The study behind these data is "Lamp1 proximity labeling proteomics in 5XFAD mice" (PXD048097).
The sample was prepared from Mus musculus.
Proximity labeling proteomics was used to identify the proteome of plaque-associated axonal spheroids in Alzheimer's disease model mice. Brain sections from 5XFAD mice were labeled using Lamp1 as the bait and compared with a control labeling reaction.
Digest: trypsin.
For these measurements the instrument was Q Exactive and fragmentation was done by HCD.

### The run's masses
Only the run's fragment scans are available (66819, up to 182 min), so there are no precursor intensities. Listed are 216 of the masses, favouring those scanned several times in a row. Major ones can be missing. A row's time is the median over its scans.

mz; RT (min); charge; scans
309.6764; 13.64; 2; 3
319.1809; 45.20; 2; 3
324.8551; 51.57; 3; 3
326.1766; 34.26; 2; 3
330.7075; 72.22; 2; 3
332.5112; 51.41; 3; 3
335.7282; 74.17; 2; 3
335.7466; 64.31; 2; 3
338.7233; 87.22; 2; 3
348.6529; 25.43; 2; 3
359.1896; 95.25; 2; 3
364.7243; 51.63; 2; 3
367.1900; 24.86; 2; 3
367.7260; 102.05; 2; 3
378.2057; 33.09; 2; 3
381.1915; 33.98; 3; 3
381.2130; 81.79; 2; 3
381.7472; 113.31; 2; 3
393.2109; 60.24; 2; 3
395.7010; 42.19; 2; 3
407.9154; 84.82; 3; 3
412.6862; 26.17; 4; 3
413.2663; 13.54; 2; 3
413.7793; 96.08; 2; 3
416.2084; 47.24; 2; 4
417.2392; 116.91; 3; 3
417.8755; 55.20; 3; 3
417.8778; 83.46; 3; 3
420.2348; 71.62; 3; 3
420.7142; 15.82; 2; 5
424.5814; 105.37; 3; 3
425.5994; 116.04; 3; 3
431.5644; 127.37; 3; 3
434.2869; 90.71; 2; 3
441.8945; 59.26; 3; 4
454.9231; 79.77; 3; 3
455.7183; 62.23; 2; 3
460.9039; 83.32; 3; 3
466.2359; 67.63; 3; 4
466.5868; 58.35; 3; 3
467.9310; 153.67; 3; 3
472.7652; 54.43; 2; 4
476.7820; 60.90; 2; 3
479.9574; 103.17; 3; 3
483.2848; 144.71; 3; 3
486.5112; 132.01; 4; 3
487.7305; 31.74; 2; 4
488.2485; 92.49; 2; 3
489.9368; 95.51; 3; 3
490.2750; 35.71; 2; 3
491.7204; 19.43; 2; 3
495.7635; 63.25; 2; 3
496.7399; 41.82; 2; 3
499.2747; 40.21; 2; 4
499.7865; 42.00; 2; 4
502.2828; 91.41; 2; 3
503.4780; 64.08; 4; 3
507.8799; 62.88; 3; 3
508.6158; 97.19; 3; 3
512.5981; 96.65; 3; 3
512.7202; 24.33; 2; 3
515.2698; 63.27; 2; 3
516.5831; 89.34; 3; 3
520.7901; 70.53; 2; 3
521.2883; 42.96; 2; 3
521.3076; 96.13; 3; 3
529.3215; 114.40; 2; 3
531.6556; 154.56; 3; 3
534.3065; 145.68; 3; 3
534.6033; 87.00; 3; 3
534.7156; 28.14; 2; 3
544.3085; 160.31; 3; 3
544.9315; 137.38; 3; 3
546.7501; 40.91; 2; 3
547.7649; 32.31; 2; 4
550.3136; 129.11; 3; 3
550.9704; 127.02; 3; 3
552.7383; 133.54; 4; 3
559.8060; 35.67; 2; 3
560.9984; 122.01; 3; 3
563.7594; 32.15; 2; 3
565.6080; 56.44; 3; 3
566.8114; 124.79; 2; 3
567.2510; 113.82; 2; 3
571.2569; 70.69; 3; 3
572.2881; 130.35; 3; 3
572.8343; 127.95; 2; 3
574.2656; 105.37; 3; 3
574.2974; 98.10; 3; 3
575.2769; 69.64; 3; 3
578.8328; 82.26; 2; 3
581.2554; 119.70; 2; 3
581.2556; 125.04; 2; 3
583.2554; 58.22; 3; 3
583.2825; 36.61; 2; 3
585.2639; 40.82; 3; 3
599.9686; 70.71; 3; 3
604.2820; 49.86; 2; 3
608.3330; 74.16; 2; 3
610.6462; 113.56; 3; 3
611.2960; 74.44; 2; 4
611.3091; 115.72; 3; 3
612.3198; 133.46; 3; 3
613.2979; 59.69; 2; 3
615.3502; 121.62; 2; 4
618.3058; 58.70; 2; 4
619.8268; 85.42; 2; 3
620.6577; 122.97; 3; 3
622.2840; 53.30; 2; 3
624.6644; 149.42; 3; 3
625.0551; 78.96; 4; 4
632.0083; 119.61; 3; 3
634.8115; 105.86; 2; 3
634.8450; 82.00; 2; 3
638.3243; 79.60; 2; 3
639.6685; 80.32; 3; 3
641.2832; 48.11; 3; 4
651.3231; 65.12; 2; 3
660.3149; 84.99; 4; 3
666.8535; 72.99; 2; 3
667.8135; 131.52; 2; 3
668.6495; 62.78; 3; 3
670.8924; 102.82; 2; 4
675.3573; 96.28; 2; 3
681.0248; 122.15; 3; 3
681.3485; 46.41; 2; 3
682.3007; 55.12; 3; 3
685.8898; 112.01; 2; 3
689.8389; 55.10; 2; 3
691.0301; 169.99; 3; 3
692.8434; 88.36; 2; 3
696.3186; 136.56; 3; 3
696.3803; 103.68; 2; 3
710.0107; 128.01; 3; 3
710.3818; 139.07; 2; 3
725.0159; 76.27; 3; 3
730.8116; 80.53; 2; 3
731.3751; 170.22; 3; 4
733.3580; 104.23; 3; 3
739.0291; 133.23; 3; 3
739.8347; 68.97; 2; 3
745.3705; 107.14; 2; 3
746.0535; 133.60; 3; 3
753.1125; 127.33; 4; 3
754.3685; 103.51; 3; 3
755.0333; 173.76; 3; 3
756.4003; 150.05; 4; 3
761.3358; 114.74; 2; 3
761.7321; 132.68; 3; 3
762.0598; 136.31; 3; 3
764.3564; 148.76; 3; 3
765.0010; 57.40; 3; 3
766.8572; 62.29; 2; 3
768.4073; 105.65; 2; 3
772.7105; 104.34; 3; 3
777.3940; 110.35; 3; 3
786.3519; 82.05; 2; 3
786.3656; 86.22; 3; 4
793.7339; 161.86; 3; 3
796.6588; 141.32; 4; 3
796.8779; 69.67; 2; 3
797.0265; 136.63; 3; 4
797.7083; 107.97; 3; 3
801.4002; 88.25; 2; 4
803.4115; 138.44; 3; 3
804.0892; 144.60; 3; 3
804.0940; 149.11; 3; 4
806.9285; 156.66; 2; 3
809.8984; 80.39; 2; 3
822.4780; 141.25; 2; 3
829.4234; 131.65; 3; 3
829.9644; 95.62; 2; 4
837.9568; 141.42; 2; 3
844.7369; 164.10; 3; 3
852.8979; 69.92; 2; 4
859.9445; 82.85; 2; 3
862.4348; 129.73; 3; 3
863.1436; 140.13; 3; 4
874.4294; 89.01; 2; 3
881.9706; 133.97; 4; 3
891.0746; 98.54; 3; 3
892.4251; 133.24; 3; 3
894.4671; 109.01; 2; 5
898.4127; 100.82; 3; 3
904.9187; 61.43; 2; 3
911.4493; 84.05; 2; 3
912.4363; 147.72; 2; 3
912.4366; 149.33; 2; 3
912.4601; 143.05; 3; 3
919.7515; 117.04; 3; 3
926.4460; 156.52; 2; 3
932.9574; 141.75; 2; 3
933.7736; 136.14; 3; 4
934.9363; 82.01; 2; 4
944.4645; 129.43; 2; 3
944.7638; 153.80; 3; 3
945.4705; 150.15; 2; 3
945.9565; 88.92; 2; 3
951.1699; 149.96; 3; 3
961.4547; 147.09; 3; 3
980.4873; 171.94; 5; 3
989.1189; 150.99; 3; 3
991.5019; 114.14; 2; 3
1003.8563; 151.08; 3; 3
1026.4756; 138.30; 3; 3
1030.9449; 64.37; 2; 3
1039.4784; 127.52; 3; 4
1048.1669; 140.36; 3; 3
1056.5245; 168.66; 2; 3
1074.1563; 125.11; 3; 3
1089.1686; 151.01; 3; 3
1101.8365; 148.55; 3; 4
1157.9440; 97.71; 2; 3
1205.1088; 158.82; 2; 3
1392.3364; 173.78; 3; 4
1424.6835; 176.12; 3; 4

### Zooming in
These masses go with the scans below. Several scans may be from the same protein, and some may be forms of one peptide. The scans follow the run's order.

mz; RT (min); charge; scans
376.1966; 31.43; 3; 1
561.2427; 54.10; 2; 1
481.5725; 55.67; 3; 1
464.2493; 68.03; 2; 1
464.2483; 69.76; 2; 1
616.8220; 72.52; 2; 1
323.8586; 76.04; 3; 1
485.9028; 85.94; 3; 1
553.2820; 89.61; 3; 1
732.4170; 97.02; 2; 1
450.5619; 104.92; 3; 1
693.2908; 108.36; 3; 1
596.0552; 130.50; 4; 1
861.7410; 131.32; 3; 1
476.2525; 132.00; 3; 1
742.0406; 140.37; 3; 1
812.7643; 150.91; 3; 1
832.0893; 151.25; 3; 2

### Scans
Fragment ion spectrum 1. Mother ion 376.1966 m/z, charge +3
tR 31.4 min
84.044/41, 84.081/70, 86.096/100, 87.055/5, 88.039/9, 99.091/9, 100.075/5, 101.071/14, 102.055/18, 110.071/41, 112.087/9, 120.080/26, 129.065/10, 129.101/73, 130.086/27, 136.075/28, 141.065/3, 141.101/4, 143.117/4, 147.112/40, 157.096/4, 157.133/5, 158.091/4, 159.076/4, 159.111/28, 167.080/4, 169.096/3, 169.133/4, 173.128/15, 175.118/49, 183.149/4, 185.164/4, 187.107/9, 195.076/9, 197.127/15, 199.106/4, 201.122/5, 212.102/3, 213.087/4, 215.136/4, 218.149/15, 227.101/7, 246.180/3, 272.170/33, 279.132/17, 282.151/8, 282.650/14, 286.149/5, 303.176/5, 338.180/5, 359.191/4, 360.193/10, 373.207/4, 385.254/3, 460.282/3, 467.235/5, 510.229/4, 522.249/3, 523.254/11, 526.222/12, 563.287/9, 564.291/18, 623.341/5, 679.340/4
Suggested sequence: VLMYGQPYR (prob. 0.65); else none of these (prob. 0.35)
From: Seipin (Bscl2, Q9Z2E9), if the peptide is right
Peak assignments: 84.044 is immonium Q-NH3, 86.096 is immonium L/I, 101.071 is immonium Q, 112.087 is immonium R-NH3, 136.075 is immonium Y, 158.091 is y1-NH3+, 175.118 is y1+, 185.164 is a2+, 282.151 is y4++, 338.180 is y2+, 563.287 is y4+, 564.291 is b5+

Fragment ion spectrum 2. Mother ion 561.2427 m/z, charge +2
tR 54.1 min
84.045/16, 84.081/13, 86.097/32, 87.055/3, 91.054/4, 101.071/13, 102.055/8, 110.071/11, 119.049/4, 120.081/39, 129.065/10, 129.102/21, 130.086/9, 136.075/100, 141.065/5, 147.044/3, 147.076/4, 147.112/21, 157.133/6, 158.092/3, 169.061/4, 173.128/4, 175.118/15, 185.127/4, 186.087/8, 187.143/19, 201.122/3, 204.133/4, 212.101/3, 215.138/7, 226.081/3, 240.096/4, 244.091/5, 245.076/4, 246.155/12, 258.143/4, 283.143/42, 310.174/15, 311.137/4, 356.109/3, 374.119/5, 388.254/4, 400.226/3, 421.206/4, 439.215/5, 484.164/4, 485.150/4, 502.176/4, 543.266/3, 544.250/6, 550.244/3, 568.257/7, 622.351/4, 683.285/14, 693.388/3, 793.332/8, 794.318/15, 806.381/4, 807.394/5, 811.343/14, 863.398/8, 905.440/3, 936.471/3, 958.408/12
Suggested sequence: YFQDEEYK (prob. 0.99)
From: Synaptic vesicle glycoprotein 2B (Sv2b, Q8BG39)
Peak assignments: 84.045 is immonium E-H2O, 84.081 is immonium K-NH3, 101.071 is immonium Q, 102.055 is immonium E, 120.081 is immonium F, 129.102 is y1-H2O+, 130.086 is y1-NH3+, 136.075 is immonium Y, 147.112 is y1+, 244.091 is int(QD), 245.076 is int(DE), 283.143 is a2+, 310.174 is y2+, 311.137 is b2+, 356.109 is int(DEE-H2O), 374.119 is int(DEE), 421.206 is y3-H2O+, 439.215 is y3+, 502.176 is int(QDEE), 550.244 is y4-H2O+, 568.257 is y4+, 683.285 is y5+, 793.332 is y6-H2O+, 794.318 is y6-NH3+, 811.343 is y6+, 958.408 is y7+

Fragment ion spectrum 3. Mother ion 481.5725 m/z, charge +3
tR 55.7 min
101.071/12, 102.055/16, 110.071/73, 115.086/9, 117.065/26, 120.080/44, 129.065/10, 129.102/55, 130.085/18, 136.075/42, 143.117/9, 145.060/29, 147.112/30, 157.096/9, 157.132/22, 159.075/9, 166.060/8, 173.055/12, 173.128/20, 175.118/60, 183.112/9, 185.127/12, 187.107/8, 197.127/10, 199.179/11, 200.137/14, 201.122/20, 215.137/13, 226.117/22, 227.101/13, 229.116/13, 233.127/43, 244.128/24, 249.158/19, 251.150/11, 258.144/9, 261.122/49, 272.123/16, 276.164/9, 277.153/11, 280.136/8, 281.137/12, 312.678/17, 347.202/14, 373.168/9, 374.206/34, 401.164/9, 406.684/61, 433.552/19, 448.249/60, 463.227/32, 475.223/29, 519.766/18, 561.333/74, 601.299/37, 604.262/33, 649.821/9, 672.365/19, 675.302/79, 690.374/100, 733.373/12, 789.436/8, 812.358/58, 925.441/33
Suggested sequence: GSPYIIHAEGNER (prob. 0.99)
From: Malonate--CoA ligase ACSF3, mitochondrial (Acsf3, Q3URE1)
Peak assignments: 102.055 is immonium E, 110.071 is immonium H, 117.065 is a2+, 136.075 is immonium Y, 145.060 is b2+, 175.118 is y1+, 374.206 is int(PYI), 406.684 is y7++, 433.552 is y11+++, 463.227 is y8++, 475.223 is y4+, 519.766 is y9++, 601.299 is y10++, 604.262 is y5+, 649.821 is y11++, 675.302 is y6+, 812.358 is y7+, 925.441 is y8+

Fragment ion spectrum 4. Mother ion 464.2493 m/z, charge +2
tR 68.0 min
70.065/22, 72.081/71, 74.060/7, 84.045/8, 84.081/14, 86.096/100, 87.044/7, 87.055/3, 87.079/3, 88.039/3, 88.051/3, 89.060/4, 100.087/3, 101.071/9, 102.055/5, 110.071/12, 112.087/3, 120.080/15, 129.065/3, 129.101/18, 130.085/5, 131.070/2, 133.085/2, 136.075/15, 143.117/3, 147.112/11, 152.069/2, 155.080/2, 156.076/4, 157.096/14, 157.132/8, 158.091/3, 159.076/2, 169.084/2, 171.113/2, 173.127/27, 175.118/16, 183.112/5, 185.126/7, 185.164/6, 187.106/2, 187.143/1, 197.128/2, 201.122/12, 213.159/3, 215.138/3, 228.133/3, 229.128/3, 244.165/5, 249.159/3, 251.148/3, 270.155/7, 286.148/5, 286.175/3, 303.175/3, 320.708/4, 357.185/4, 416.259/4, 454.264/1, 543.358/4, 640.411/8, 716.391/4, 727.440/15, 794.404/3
Suggested sequence: SLSKYSSR (prob. 0.65); else none of these (prob. 0.35)
From: Mitotic checkpoint serine/threonine-protein kinase BUB1 (Bub1, O08901), if the peptide is right
Peak assignments: 84.081 is immonium K-NH3, 86.096 is immonium L/I, 112.087 is immonium R-NH3, 136.075 is immonium Y, 158.091 is y1-NH3+, 173.127 is a2+, 175.118 is y1+, 183.112 is b2-H2O+, 201.122 is b2+

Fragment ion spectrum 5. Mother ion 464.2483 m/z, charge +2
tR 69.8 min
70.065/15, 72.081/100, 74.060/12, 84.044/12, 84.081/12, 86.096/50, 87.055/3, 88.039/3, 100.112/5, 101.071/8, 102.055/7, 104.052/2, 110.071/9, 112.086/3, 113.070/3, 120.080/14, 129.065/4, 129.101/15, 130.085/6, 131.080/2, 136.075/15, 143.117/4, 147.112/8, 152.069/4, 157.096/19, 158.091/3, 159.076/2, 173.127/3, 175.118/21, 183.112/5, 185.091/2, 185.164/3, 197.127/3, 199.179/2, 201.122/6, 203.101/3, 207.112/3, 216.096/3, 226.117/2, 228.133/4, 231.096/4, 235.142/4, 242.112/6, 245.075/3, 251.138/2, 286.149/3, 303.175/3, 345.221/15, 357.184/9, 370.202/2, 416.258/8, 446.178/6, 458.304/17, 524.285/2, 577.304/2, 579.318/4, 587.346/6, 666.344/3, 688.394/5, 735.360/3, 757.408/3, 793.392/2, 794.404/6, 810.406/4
Suggested sequence: SLSKYSSR (prob. 0.95)
From: Mitotic checkpoint serine/threonine-protein kinase BUB1 (Bub1, O08901)
Peak assignments: 84.081 is immonium K-NH3, 86.096 is immonium L/I, 112.086 is immonium R-NH3, 136.075 is immonium Y, 158.091 is y1-NH3+, 173.127 is a2+, 175.118 is y1+, 183.112 is b2-H2O+, 201.122 is b2+, 416.258 is b4+, 579.318 is b5+, 666.344 is b6+, 735.360 is b7-H2O+

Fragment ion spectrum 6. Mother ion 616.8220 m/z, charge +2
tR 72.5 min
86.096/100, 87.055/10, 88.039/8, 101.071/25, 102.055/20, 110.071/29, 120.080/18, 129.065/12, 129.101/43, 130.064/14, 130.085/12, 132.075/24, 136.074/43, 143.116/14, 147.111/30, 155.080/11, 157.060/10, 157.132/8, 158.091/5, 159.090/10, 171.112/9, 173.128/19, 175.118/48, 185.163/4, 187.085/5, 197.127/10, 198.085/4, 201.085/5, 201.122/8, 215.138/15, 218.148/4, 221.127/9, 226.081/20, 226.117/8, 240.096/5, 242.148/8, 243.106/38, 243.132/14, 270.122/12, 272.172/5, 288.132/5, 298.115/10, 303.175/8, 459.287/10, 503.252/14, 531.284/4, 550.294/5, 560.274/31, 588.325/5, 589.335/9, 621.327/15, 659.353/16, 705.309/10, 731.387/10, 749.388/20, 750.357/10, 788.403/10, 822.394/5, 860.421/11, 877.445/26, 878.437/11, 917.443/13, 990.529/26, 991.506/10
Suggested sequence: NQIQQAFVER (prob. 0.99)
From: Microtubule-associated serine/threonine-protein kinase 4 (Mast4, Q811L6) (or a close relative)
Peak assignments: 86.096 is immonium L/I, 87.055 is a1+, 101.071 is immonium Q, 102.055 is immonium E, 120.080 is immonium F, 158.091 is y1-NH3+, 175.118 is y1+, 226.081 is b2-NH3+, 243.106 is b2+, 550.294 is y4+, 621.327 is y5+, 749.388 is y6+, 860.421 is y7-NH3+, 877.445 is y7+, 990.529 is y8+

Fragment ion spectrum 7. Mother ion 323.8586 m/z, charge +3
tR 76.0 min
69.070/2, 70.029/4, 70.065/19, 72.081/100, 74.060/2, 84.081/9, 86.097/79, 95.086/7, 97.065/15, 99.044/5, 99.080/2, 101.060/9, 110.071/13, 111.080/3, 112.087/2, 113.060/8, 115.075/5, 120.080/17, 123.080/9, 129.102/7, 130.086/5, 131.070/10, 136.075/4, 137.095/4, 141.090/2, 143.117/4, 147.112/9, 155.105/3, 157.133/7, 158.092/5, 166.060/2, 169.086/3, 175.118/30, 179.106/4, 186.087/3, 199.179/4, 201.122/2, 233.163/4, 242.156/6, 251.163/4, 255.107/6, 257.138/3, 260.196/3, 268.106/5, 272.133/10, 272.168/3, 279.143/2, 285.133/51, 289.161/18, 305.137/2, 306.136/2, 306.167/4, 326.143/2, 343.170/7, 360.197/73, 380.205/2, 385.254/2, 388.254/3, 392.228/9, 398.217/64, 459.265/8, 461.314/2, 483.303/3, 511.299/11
Suggested sequence: FHLLVANR (prob. 0.99)
From: TOM1-like protein 2 (Tom1l2, Q5SRX1)
Peak assignments: 72.081 is immonium V, 86.097 is immonium L/I, 110.071 is immonium H, 112.087 is immonium R-NH3, 120.080 is immonium F, 158.092 is y1-NH3+, 175.118 is y1+, 186.087 is int(AN), 257.138 is a2+, 272.133 is y2-NH3+, 285.133 is b2+, 289.161 is y2+, 343.170 is y3-NH3+, 360.197 is y3+, 380.205 is b3-H2O+, 398.217 is b3+, 459.265 is y4+, 483.303 is a4+, 511.299 is b4+

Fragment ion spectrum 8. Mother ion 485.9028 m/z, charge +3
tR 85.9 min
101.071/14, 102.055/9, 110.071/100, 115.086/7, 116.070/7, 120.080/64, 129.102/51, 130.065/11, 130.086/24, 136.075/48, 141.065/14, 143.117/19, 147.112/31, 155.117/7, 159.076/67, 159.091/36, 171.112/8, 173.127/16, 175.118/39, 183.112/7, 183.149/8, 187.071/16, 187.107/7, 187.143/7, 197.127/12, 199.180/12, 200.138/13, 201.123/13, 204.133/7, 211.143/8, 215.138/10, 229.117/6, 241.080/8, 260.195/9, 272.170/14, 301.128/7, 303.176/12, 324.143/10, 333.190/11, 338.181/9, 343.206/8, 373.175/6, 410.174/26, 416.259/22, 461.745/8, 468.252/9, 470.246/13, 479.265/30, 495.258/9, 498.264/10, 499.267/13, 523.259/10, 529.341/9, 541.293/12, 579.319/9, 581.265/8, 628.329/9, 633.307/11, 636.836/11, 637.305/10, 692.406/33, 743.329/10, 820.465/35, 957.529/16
Suggested sequence: HSQGINWYHWK (prob. 0.99)
From: Tenascin-R (Tnr, Q8BYI9)
Peak assignments: 101.071 is immonium Q, 110.071 is immonium H, 129.102 is y1-H2O+, 130.086 is y1-NH3+, 136.075 is immonium Y, 147.112 is y1+, 159.091 is immonium W, 333.190 is y2+, 410.174 is b4+, 470.246 is y3+, 523.259 is b5+, 633.307 is y4+, 637.305 is b6+

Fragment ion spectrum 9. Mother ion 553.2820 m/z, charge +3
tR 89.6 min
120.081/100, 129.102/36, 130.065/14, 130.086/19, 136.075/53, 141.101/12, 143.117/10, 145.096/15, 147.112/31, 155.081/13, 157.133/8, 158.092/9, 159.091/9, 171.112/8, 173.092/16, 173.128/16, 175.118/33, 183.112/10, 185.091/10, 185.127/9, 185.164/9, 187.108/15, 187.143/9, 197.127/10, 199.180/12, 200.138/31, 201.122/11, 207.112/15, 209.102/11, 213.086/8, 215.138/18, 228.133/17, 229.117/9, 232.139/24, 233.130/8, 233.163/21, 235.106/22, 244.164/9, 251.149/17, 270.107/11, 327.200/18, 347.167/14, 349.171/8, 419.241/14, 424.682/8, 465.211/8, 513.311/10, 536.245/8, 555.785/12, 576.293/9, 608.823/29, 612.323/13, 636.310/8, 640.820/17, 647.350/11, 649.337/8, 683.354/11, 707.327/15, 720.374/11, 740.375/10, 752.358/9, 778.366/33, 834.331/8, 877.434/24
Suggested sequence: ATDFIDQALAHKN[Deamidated]GR (prob. 0.99)
From: Dual specificity protein phosphatase 3 (Dusp3, Q9D7X3)
Peak assignments: 120.081 is immonium F, 145.096 is a2+, 155.081 is b2-H2O+, 158.092 is y1-NH3+, 173.092 is b2+, 175.118 is y1+, 232.139 is y2+, 270.107 is b3-H2O+, 347.167 is y3+, 555.785 is y10++, 612.323 is y5+, 683.354 is y6+

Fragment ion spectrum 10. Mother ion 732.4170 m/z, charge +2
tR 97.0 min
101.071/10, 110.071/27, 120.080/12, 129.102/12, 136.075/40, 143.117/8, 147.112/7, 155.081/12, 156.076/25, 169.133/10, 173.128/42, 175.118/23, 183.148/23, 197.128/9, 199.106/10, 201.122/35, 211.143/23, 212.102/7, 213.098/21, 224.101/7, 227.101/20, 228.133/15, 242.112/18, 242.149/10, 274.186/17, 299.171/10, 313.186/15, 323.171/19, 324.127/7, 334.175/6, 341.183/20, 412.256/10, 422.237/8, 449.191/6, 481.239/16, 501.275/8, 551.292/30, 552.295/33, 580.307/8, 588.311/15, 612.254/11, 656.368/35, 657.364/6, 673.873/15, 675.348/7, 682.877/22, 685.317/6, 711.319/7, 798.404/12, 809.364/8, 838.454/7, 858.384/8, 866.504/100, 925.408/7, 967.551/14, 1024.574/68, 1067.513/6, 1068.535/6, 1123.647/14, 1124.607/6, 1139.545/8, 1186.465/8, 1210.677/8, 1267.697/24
Suggested sequence: VPGSVGTPLPGVEVR (prob. 0.99)
From: Malonate--CoA ligase ACSF3, mitochondrial (Acsf3, Q3URE1)
Peak assignments: 169.133 is a2+, 175.118 is y1+, 197.128 is b2+, 224.101 is int(PGS-H2O), 242.112 is int(PGS), 274.186 is y2+, 313.186 is a4+, 323.171 is b4-H2O+, 341.183 is b4+, 422.237 is b5-H2O+, 580.307 is b7-H2O+, 656.368 is y6+, 673.873 is y14-H2O++, 682.877 is y14++, 866.504 is y8+, 967.551 is y9+, 1024.574 is y10+, 1123.647 is y11+, 1210.677 is y12+, 1267.697 is y13+

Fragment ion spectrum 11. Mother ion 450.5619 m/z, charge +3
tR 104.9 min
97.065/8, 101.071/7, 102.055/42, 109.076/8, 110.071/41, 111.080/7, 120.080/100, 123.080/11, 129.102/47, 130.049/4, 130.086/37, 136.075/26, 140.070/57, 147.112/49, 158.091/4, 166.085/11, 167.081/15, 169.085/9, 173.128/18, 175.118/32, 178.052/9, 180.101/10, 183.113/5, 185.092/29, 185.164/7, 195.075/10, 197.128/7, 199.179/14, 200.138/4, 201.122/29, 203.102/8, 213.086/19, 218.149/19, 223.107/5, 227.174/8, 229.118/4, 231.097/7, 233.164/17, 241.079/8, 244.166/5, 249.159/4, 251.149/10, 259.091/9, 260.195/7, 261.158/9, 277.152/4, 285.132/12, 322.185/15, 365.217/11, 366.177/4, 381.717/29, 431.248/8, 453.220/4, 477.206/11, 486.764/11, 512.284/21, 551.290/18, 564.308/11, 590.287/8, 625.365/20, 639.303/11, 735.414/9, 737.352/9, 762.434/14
Suggested sequence: ETEEVHLFFAK (prob. 0.99)
From: Rho guanine nucleotide exchange factor 9 (Arhgef9, Q3UTH8)
Peak assignments: 102.055 is a1+, 110.071 is immonium H, 120.080 is immonium F, 129.102 is y1-H2O+, 130.086 is y1-NH3+, 147.112 is y1+, 183.113 is y3++, 200.138 is y2-H2O+, 201.122 is y2-NH3+, 203.102 is a2+, 213.086 is b2-H2O+, 218.149 is y2+, 229.118 is int(EV), 231.097 is b2+, 233.164 is int(LF-CO), 241.079 is int(EE-H2O), 251.149 is int(HL), 259.091 is int(EE), 261.158 is int(LF), 365.217 is y3+, 366.177 is int(EVH), 381.717 is y6++, 431.248 is y7++, 486.764 is y8-H2O++, 512.284 is y4+, 551.290 is y9-H2O++, 625.365 is y5+, 762.434 is y6+

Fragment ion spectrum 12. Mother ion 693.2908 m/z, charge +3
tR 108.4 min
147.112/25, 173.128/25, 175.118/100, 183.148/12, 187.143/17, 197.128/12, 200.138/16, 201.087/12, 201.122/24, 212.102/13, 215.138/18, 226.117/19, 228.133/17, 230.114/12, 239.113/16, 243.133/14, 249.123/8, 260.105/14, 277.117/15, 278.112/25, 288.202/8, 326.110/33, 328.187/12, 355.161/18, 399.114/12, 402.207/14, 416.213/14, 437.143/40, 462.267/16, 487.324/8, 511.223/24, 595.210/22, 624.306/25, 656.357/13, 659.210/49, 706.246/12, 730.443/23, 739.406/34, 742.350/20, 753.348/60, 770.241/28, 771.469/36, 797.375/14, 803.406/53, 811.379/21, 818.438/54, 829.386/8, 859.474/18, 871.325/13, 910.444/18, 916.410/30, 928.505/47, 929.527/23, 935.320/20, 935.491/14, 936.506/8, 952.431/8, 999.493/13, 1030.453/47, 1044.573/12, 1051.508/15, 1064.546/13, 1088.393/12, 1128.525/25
Suggested sequence: THNSALEYNIFEGM[Oxidation]EC[Trioxidation]R (prob. 0.90)
From: Dihydropyrimidinase-related protein 2 (Dpysl2, O08553)
Peak assignments: 175.118 is y1+, 239.113 is b2+, 326.110 is y2+, 437.143 is y3-H2O+, 511.223 is b5+, 595.210 is y5-CH4SO+, 624.306 is b6+, 659.210 is y5+, 753.348 is b7+, 770.241 is y6-H2O+, 871.325 is y7-CH4SO+, 916.410 is b8+, 935.320 is y7+, 1030.453 is b9+

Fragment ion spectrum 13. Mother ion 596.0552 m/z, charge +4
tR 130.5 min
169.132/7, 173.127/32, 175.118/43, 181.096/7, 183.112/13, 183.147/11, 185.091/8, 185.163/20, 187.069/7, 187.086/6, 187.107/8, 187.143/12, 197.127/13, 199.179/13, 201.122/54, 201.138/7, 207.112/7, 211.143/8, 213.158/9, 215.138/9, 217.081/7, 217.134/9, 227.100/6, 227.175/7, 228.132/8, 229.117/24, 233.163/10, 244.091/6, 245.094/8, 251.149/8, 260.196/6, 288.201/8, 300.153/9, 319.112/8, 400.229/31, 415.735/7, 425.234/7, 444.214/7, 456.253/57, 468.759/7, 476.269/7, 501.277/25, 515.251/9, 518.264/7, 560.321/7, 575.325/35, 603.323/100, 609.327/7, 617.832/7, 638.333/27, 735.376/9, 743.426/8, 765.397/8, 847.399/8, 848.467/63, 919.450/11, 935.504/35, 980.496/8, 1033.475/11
Suggested sequence: RGIEFPM[Oxidation]ADLDALSPIHTPQR at M+1 (prob. 0.95)
From: TOM1-like protein 2 (Tom1l2, Q5SRX1)
Peak assignments: 173.127 is int(LS-CO), 175.118 is y1+, 183.112 is int(LS-H2O), 183.147 is int(PI-CO), 185.091 is int(SP), 187.069 is int(AD), 201.122 is int(LS), 211.143 is int(PI), 229.117 is int(DL), 245.094 is int(PM[Oxidation]), 251.149 is y6+++, 300.153 is int(GIE), 400.229 is y3+, 415.735 is y7-H2O++, 456.253 is b4+, 501.277 is y4+, 560.321 is y10++, 575.325 is a5+, 603.323 is b5+, 609.327 is y11-NH3++, 617.832 is y11++, 638.333 is y5+, 847.399 is b7+, 848.467 is y7+, 935.504 is y8+, 1033.475 is b9+

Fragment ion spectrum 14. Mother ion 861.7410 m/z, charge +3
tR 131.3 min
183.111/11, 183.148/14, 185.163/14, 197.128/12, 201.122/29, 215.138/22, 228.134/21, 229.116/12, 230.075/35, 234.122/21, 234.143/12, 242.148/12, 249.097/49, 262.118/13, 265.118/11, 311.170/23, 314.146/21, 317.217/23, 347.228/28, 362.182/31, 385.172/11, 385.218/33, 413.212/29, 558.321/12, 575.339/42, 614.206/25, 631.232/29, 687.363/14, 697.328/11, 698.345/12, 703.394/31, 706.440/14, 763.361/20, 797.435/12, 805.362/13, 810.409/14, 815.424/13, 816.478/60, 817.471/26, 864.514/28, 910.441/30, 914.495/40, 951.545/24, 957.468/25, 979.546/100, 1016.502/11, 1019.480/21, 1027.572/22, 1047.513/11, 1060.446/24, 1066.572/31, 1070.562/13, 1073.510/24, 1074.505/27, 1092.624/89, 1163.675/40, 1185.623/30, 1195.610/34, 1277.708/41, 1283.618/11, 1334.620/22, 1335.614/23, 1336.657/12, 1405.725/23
Suggested sequence: SFM[Oxidation]HVNTSASFYEDSGITYLGIK (prob. 0.60); else none of these (prob. 0.40)
From: Dual specificity protein phosphatase 3 (Dusp3, Q9D7X3), if the peptide is right
Peak assignments: 317.217 is y3+, 864.514 is y8+, 951.545 is y9+, 1060.446 is b10-H2O+, 1066.572 is y10+, 1195.610 is y11+

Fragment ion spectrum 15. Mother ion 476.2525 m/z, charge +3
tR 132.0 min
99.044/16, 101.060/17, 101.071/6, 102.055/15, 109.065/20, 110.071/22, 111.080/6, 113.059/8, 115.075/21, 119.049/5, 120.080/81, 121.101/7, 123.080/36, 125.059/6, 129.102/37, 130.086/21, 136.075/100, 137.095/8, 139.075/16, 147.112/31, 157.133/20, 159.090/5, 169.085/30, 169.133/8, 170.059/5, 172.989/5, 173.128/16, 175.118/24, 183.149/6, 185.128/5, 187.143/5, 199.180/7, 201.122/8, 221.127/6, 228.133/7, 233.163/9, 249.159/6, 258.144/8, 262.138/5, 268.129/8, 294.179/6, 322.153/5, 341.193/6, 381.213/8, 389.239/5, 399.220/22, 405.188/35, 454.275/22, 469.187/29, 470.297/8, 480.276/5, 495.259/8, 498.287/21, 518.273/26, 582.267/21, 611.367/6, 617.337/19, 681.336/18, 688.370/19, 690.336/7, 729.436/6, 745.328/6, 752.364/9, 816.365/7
Suggested sequence: SPTLVIAYLM[Oxidation]M[Oxidation]R (prob. 0.99)
From: Dual specificity protein phosphatase 3 (Dusp3, Q9D7X3)
Peak assignments: 136.075 is immonium Y, 175.118 is y1+, 258.144 is a3+, 268.129 is b3-H2O+, 322.153 is y2+, 381.213 is b4-H2O+, 399.220 is b4+, 405.188 is y3-CH4SO+, 469.187 is y3+, 480.276 is b5-H2O+, 498.287 is b5+, 518.273 is y4-CH4SO+, 582.267 is y4+, 611.367 is b6+, 681.336 is y5-CH4SO+, 745.328 is y5+, 752.364 is y6-CH4SO+, 816.365 is y6+

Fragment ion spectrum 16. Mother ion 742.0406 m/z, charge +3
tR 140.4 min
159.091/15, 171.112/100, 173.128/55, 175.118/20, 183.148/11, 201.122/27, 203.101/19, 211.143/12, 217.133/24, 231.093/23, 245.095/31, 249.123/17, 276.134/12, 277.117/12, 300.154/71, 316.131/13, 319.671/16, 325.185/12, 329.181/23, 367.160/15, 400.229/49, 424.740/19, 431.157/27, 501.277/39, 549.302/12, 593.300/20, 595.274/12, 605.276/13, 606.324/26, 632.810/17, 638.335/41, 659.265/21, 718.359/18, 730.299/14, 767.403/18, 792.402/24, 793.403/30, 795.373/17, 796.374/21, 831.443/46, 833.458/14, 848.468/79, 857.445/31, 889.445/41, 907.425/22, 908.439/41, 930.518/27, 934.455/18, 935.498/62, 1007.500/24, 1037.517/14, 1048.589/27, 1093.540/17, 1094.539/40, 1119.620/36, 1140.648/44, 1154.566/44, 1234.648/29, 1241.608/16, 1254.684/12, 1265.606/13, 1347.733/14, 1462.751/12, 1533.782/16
Suggested sequence: GIEFPM[Oxidation]ADLDALSPIHTPQR (prob. 0.99)
From: TOM1-like protein 2 (Tom1l2, Q5SRX1)
Peak assignments: 171.112 is b2+, 173.128 is int(LS-CO), 175.118 is y1+, 183.148 is int(PI-CO), 201.122 is int(LS), 211.143 is int(PI), 245.095 is int(PM[Oxidation]), 249.123 is int(EF-CO), 277.117 is int(EF), 300.154 is b3+, 316.131 is int(PM[Oxidation]A), 319.671 is y5++, 400.229 is y3+, 424.740 is y7++, 431.157 is int(PM[Oxidation]AD), 501.277 is y4+, 638.335 is y5+, 659.265 is int(PM[Oxidation]ADLD), 767.403 is y14++, 831.443 is y7-NH3+, 848.468 is y7+, 857.445 is y16-CH4SO++, 889.445 is y16++, 935.498 is y8+, 1048.589 is y9+, 1119.620 is y10+, 1234.648 is y11+, 1347.733 is y12+, 1462.751 is y13+, 1533.782 is y14+

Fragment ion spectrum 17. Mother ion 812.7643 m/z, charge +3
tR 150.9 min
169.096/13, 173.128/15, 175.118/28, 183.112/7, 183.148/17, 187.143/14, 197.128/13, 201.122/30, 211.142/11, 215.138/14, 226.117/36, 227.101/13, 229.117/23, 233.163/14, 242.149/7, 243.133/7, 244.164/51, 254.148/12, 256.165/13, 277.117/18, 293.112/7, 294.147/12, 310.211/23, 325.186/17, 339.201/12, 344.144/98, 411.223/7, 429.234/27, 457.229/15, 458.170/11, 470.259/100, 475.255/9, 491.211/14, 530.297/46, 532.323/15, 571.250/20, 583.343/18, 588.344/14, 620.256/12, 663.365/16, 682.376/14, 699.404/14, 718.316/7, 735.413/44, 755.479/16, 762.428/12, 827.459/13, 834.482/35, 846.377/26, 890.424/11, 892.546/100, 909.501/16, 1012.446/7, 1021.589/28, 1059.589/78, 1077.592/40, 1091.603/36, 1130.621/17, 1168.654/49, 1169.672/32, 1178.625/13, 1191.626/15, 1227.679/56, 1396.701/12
Suggested sequence: AAITFSTESLSTPAPQVFLQATR (prob. 0.90)
From: Metabotropic glycine receptor (Gpr158, Q8C419)
Peak assignments: 175.118 is y1+, 256.165 is b3+, 325.186 is int(PQV), 339.201 is b4-H2O+, 475.255 is y4+, 530.297 is y9++, 588.344 is y5+, 735.413 is y6+, 834.482 is y7+, 890.424 is b9-H2O+, 1059.589 is y9+, 1130.621 is y10+, 1227.679 is y11+
Apparently also in the isolation window: LDDIFEPVLIPEPK, 2+, precursor 812.95. Ions: 229.117 is b2+, 244.164 is y2+, 344.144 is b3+, 457.229 is b4+, 470.259 is y4+, 583.343 is y5+, 892.546 is y8+, 1021.589 is y9+, 1168.654 is y10+

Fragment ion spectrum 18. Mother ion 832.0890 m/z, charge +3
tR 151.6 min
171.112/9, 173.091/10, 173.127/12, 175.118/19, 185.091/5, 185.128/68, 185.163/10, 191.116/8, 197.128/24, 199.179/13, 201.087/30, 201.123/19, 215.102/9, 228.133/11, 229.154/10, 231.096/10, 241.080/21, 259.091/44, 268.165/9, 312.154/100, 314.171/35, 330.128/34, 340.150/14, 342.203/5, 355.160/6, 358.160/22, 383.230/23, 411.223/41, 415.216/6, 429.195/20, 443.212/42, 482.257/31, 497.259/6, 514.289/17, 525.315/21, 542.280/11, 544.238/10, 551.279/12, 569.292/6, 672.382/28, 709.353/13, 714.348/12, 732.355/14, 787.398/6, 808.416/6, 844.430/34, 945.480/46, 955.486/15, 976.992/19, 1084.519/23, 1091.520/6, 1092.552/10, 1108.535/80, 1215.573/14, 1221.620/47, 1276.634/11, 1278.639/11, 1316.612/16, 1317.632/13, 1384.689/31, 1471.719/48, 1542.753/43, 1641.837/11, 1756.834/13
Suggested sequence: LAEEVPVDVASYLYTGDFHQLK (prob. 0.99)
From: Metabotropic glycine receptor (Gpr158, Q8C419)
Peak assignments: 171.112 is int(VA), 173.091 is int(AE-CO), 185.128 is b2+, 197.128 is int(VP), 201.087 is int(AE), 215.102 is int(VD), 231.096 is int(EE-CO), 241.080 is int(EE-H2O), 259.091 is int(EE), 312.154 is int(PVD), 314.171 is b3+, 330.128 is int(AEE), 340.150 is int(EEV-H2O), 358.160 is int(EEV), 411.223 is int(VPVD), 415.216 is a4+, 429.195 is int(AEEV), 443.212 is b4+, 482.257 is int(PVDVA), 514.289 is a5+, 525.315 is y4+, 542.280 is b5+, 569.292 is int(PVDVAS), 672.382 is y5+, 787.398 is y6+, 844.430 is y7+, 945.480 is y8+, 976.992 is y17++, 1091.520 is y9-NH3+, 1092.552 is b11-H2O+, 1108.535 is y9+, 1221.620 is y10+, 1384.689 is y11+, 1471.719 is y12+, 1542.753 is y13+, 1641.837 is y14+, 1756.834 is y15+

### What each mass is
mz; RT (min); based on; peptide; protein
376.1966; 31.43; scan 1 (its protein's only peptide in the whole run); VLMYGQPYR (uncertain); Bscl2, if the peptide is right (rests on one peptide)
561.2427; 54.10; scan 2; YFQDEEYK; Sv2b
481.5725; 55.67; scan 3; GSPYIIHAEGNER; Acsf3
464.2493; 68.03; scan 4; SLSKYSSR (uncertain); Bub1, if the peptide is right
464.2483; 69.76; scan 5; SLSKYSSR; Bub1
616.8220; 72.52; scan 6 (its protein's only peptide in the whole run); NQIQQAFVER; Mast4 (or a close relative) (rests on one peptide)
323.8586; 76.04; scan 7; FHLLVANR; Tom1l2
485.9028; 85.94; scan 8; HSQGINWYHWK; Tnr
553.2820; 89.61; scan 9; ATDFIDQALAHKN[Deamidated]GR; Dusp3
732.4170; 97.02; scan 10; VPGSVGTPLPGVEVR; Acsf3
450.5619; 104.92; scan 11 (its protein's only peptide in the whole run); ETEEVHLFFAK; Arhgef9 (rests on one peptide)
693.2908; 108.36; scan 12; THNSALEYNIFEGM[Oxidation]EC[Trioxidation]R; Dpysl2
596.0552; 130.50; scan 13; RGIEFPM[Oxidation]ADLDALSPIHTPQR at M+1; Tom1l2
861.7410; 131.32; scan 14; SFM[Oxidation]HVNTSASFYEDSGITYLGIK (uncertain); Dusp3, if the peptide is right
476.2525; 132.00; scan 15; SPTLVIAYLM[Oxidation]M[Oxidation]R; Dusp3
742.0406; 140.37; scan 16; GIEFPM[Oxidation]ADLDALSPIHTPQR; Tom1l2
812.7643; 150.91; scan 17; AAITFSTESLSTPAPQVFLQATR; Gpr158
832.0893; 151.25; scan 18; LAEEVPVDVASYLYTGDFHQLK; Gpr158

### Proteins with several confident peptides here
- Scans 3 and 10: 2 peptides of Malonate--CoA ligase ACSF3, mitochondrial (Acsf3, Q3URE1). These scans cover residues 373-387 and 396-408 of its 583 residues.
- Scans 7, 13 and 16: 3 peptides of TOM1-like protein 2 (Tom1l2, Q5SRX1). These scans cover residues 85-92 and 147-167 of its 507 residues.
- Scans 9 and 15: 2 peptides of Dual specificity protein phosphatase 3 (Dusp3, Q9D7X3). These scans cover residues 105-119 and 131-142 of its 185 residues. Scan 14 may belong here too.
- Scans 17 and 18: 2 peptides of Metabotropic glycine receptor (Gpr158, Q8C419). These scans cover residues 74-95 and 174-196 of its 1200 residues.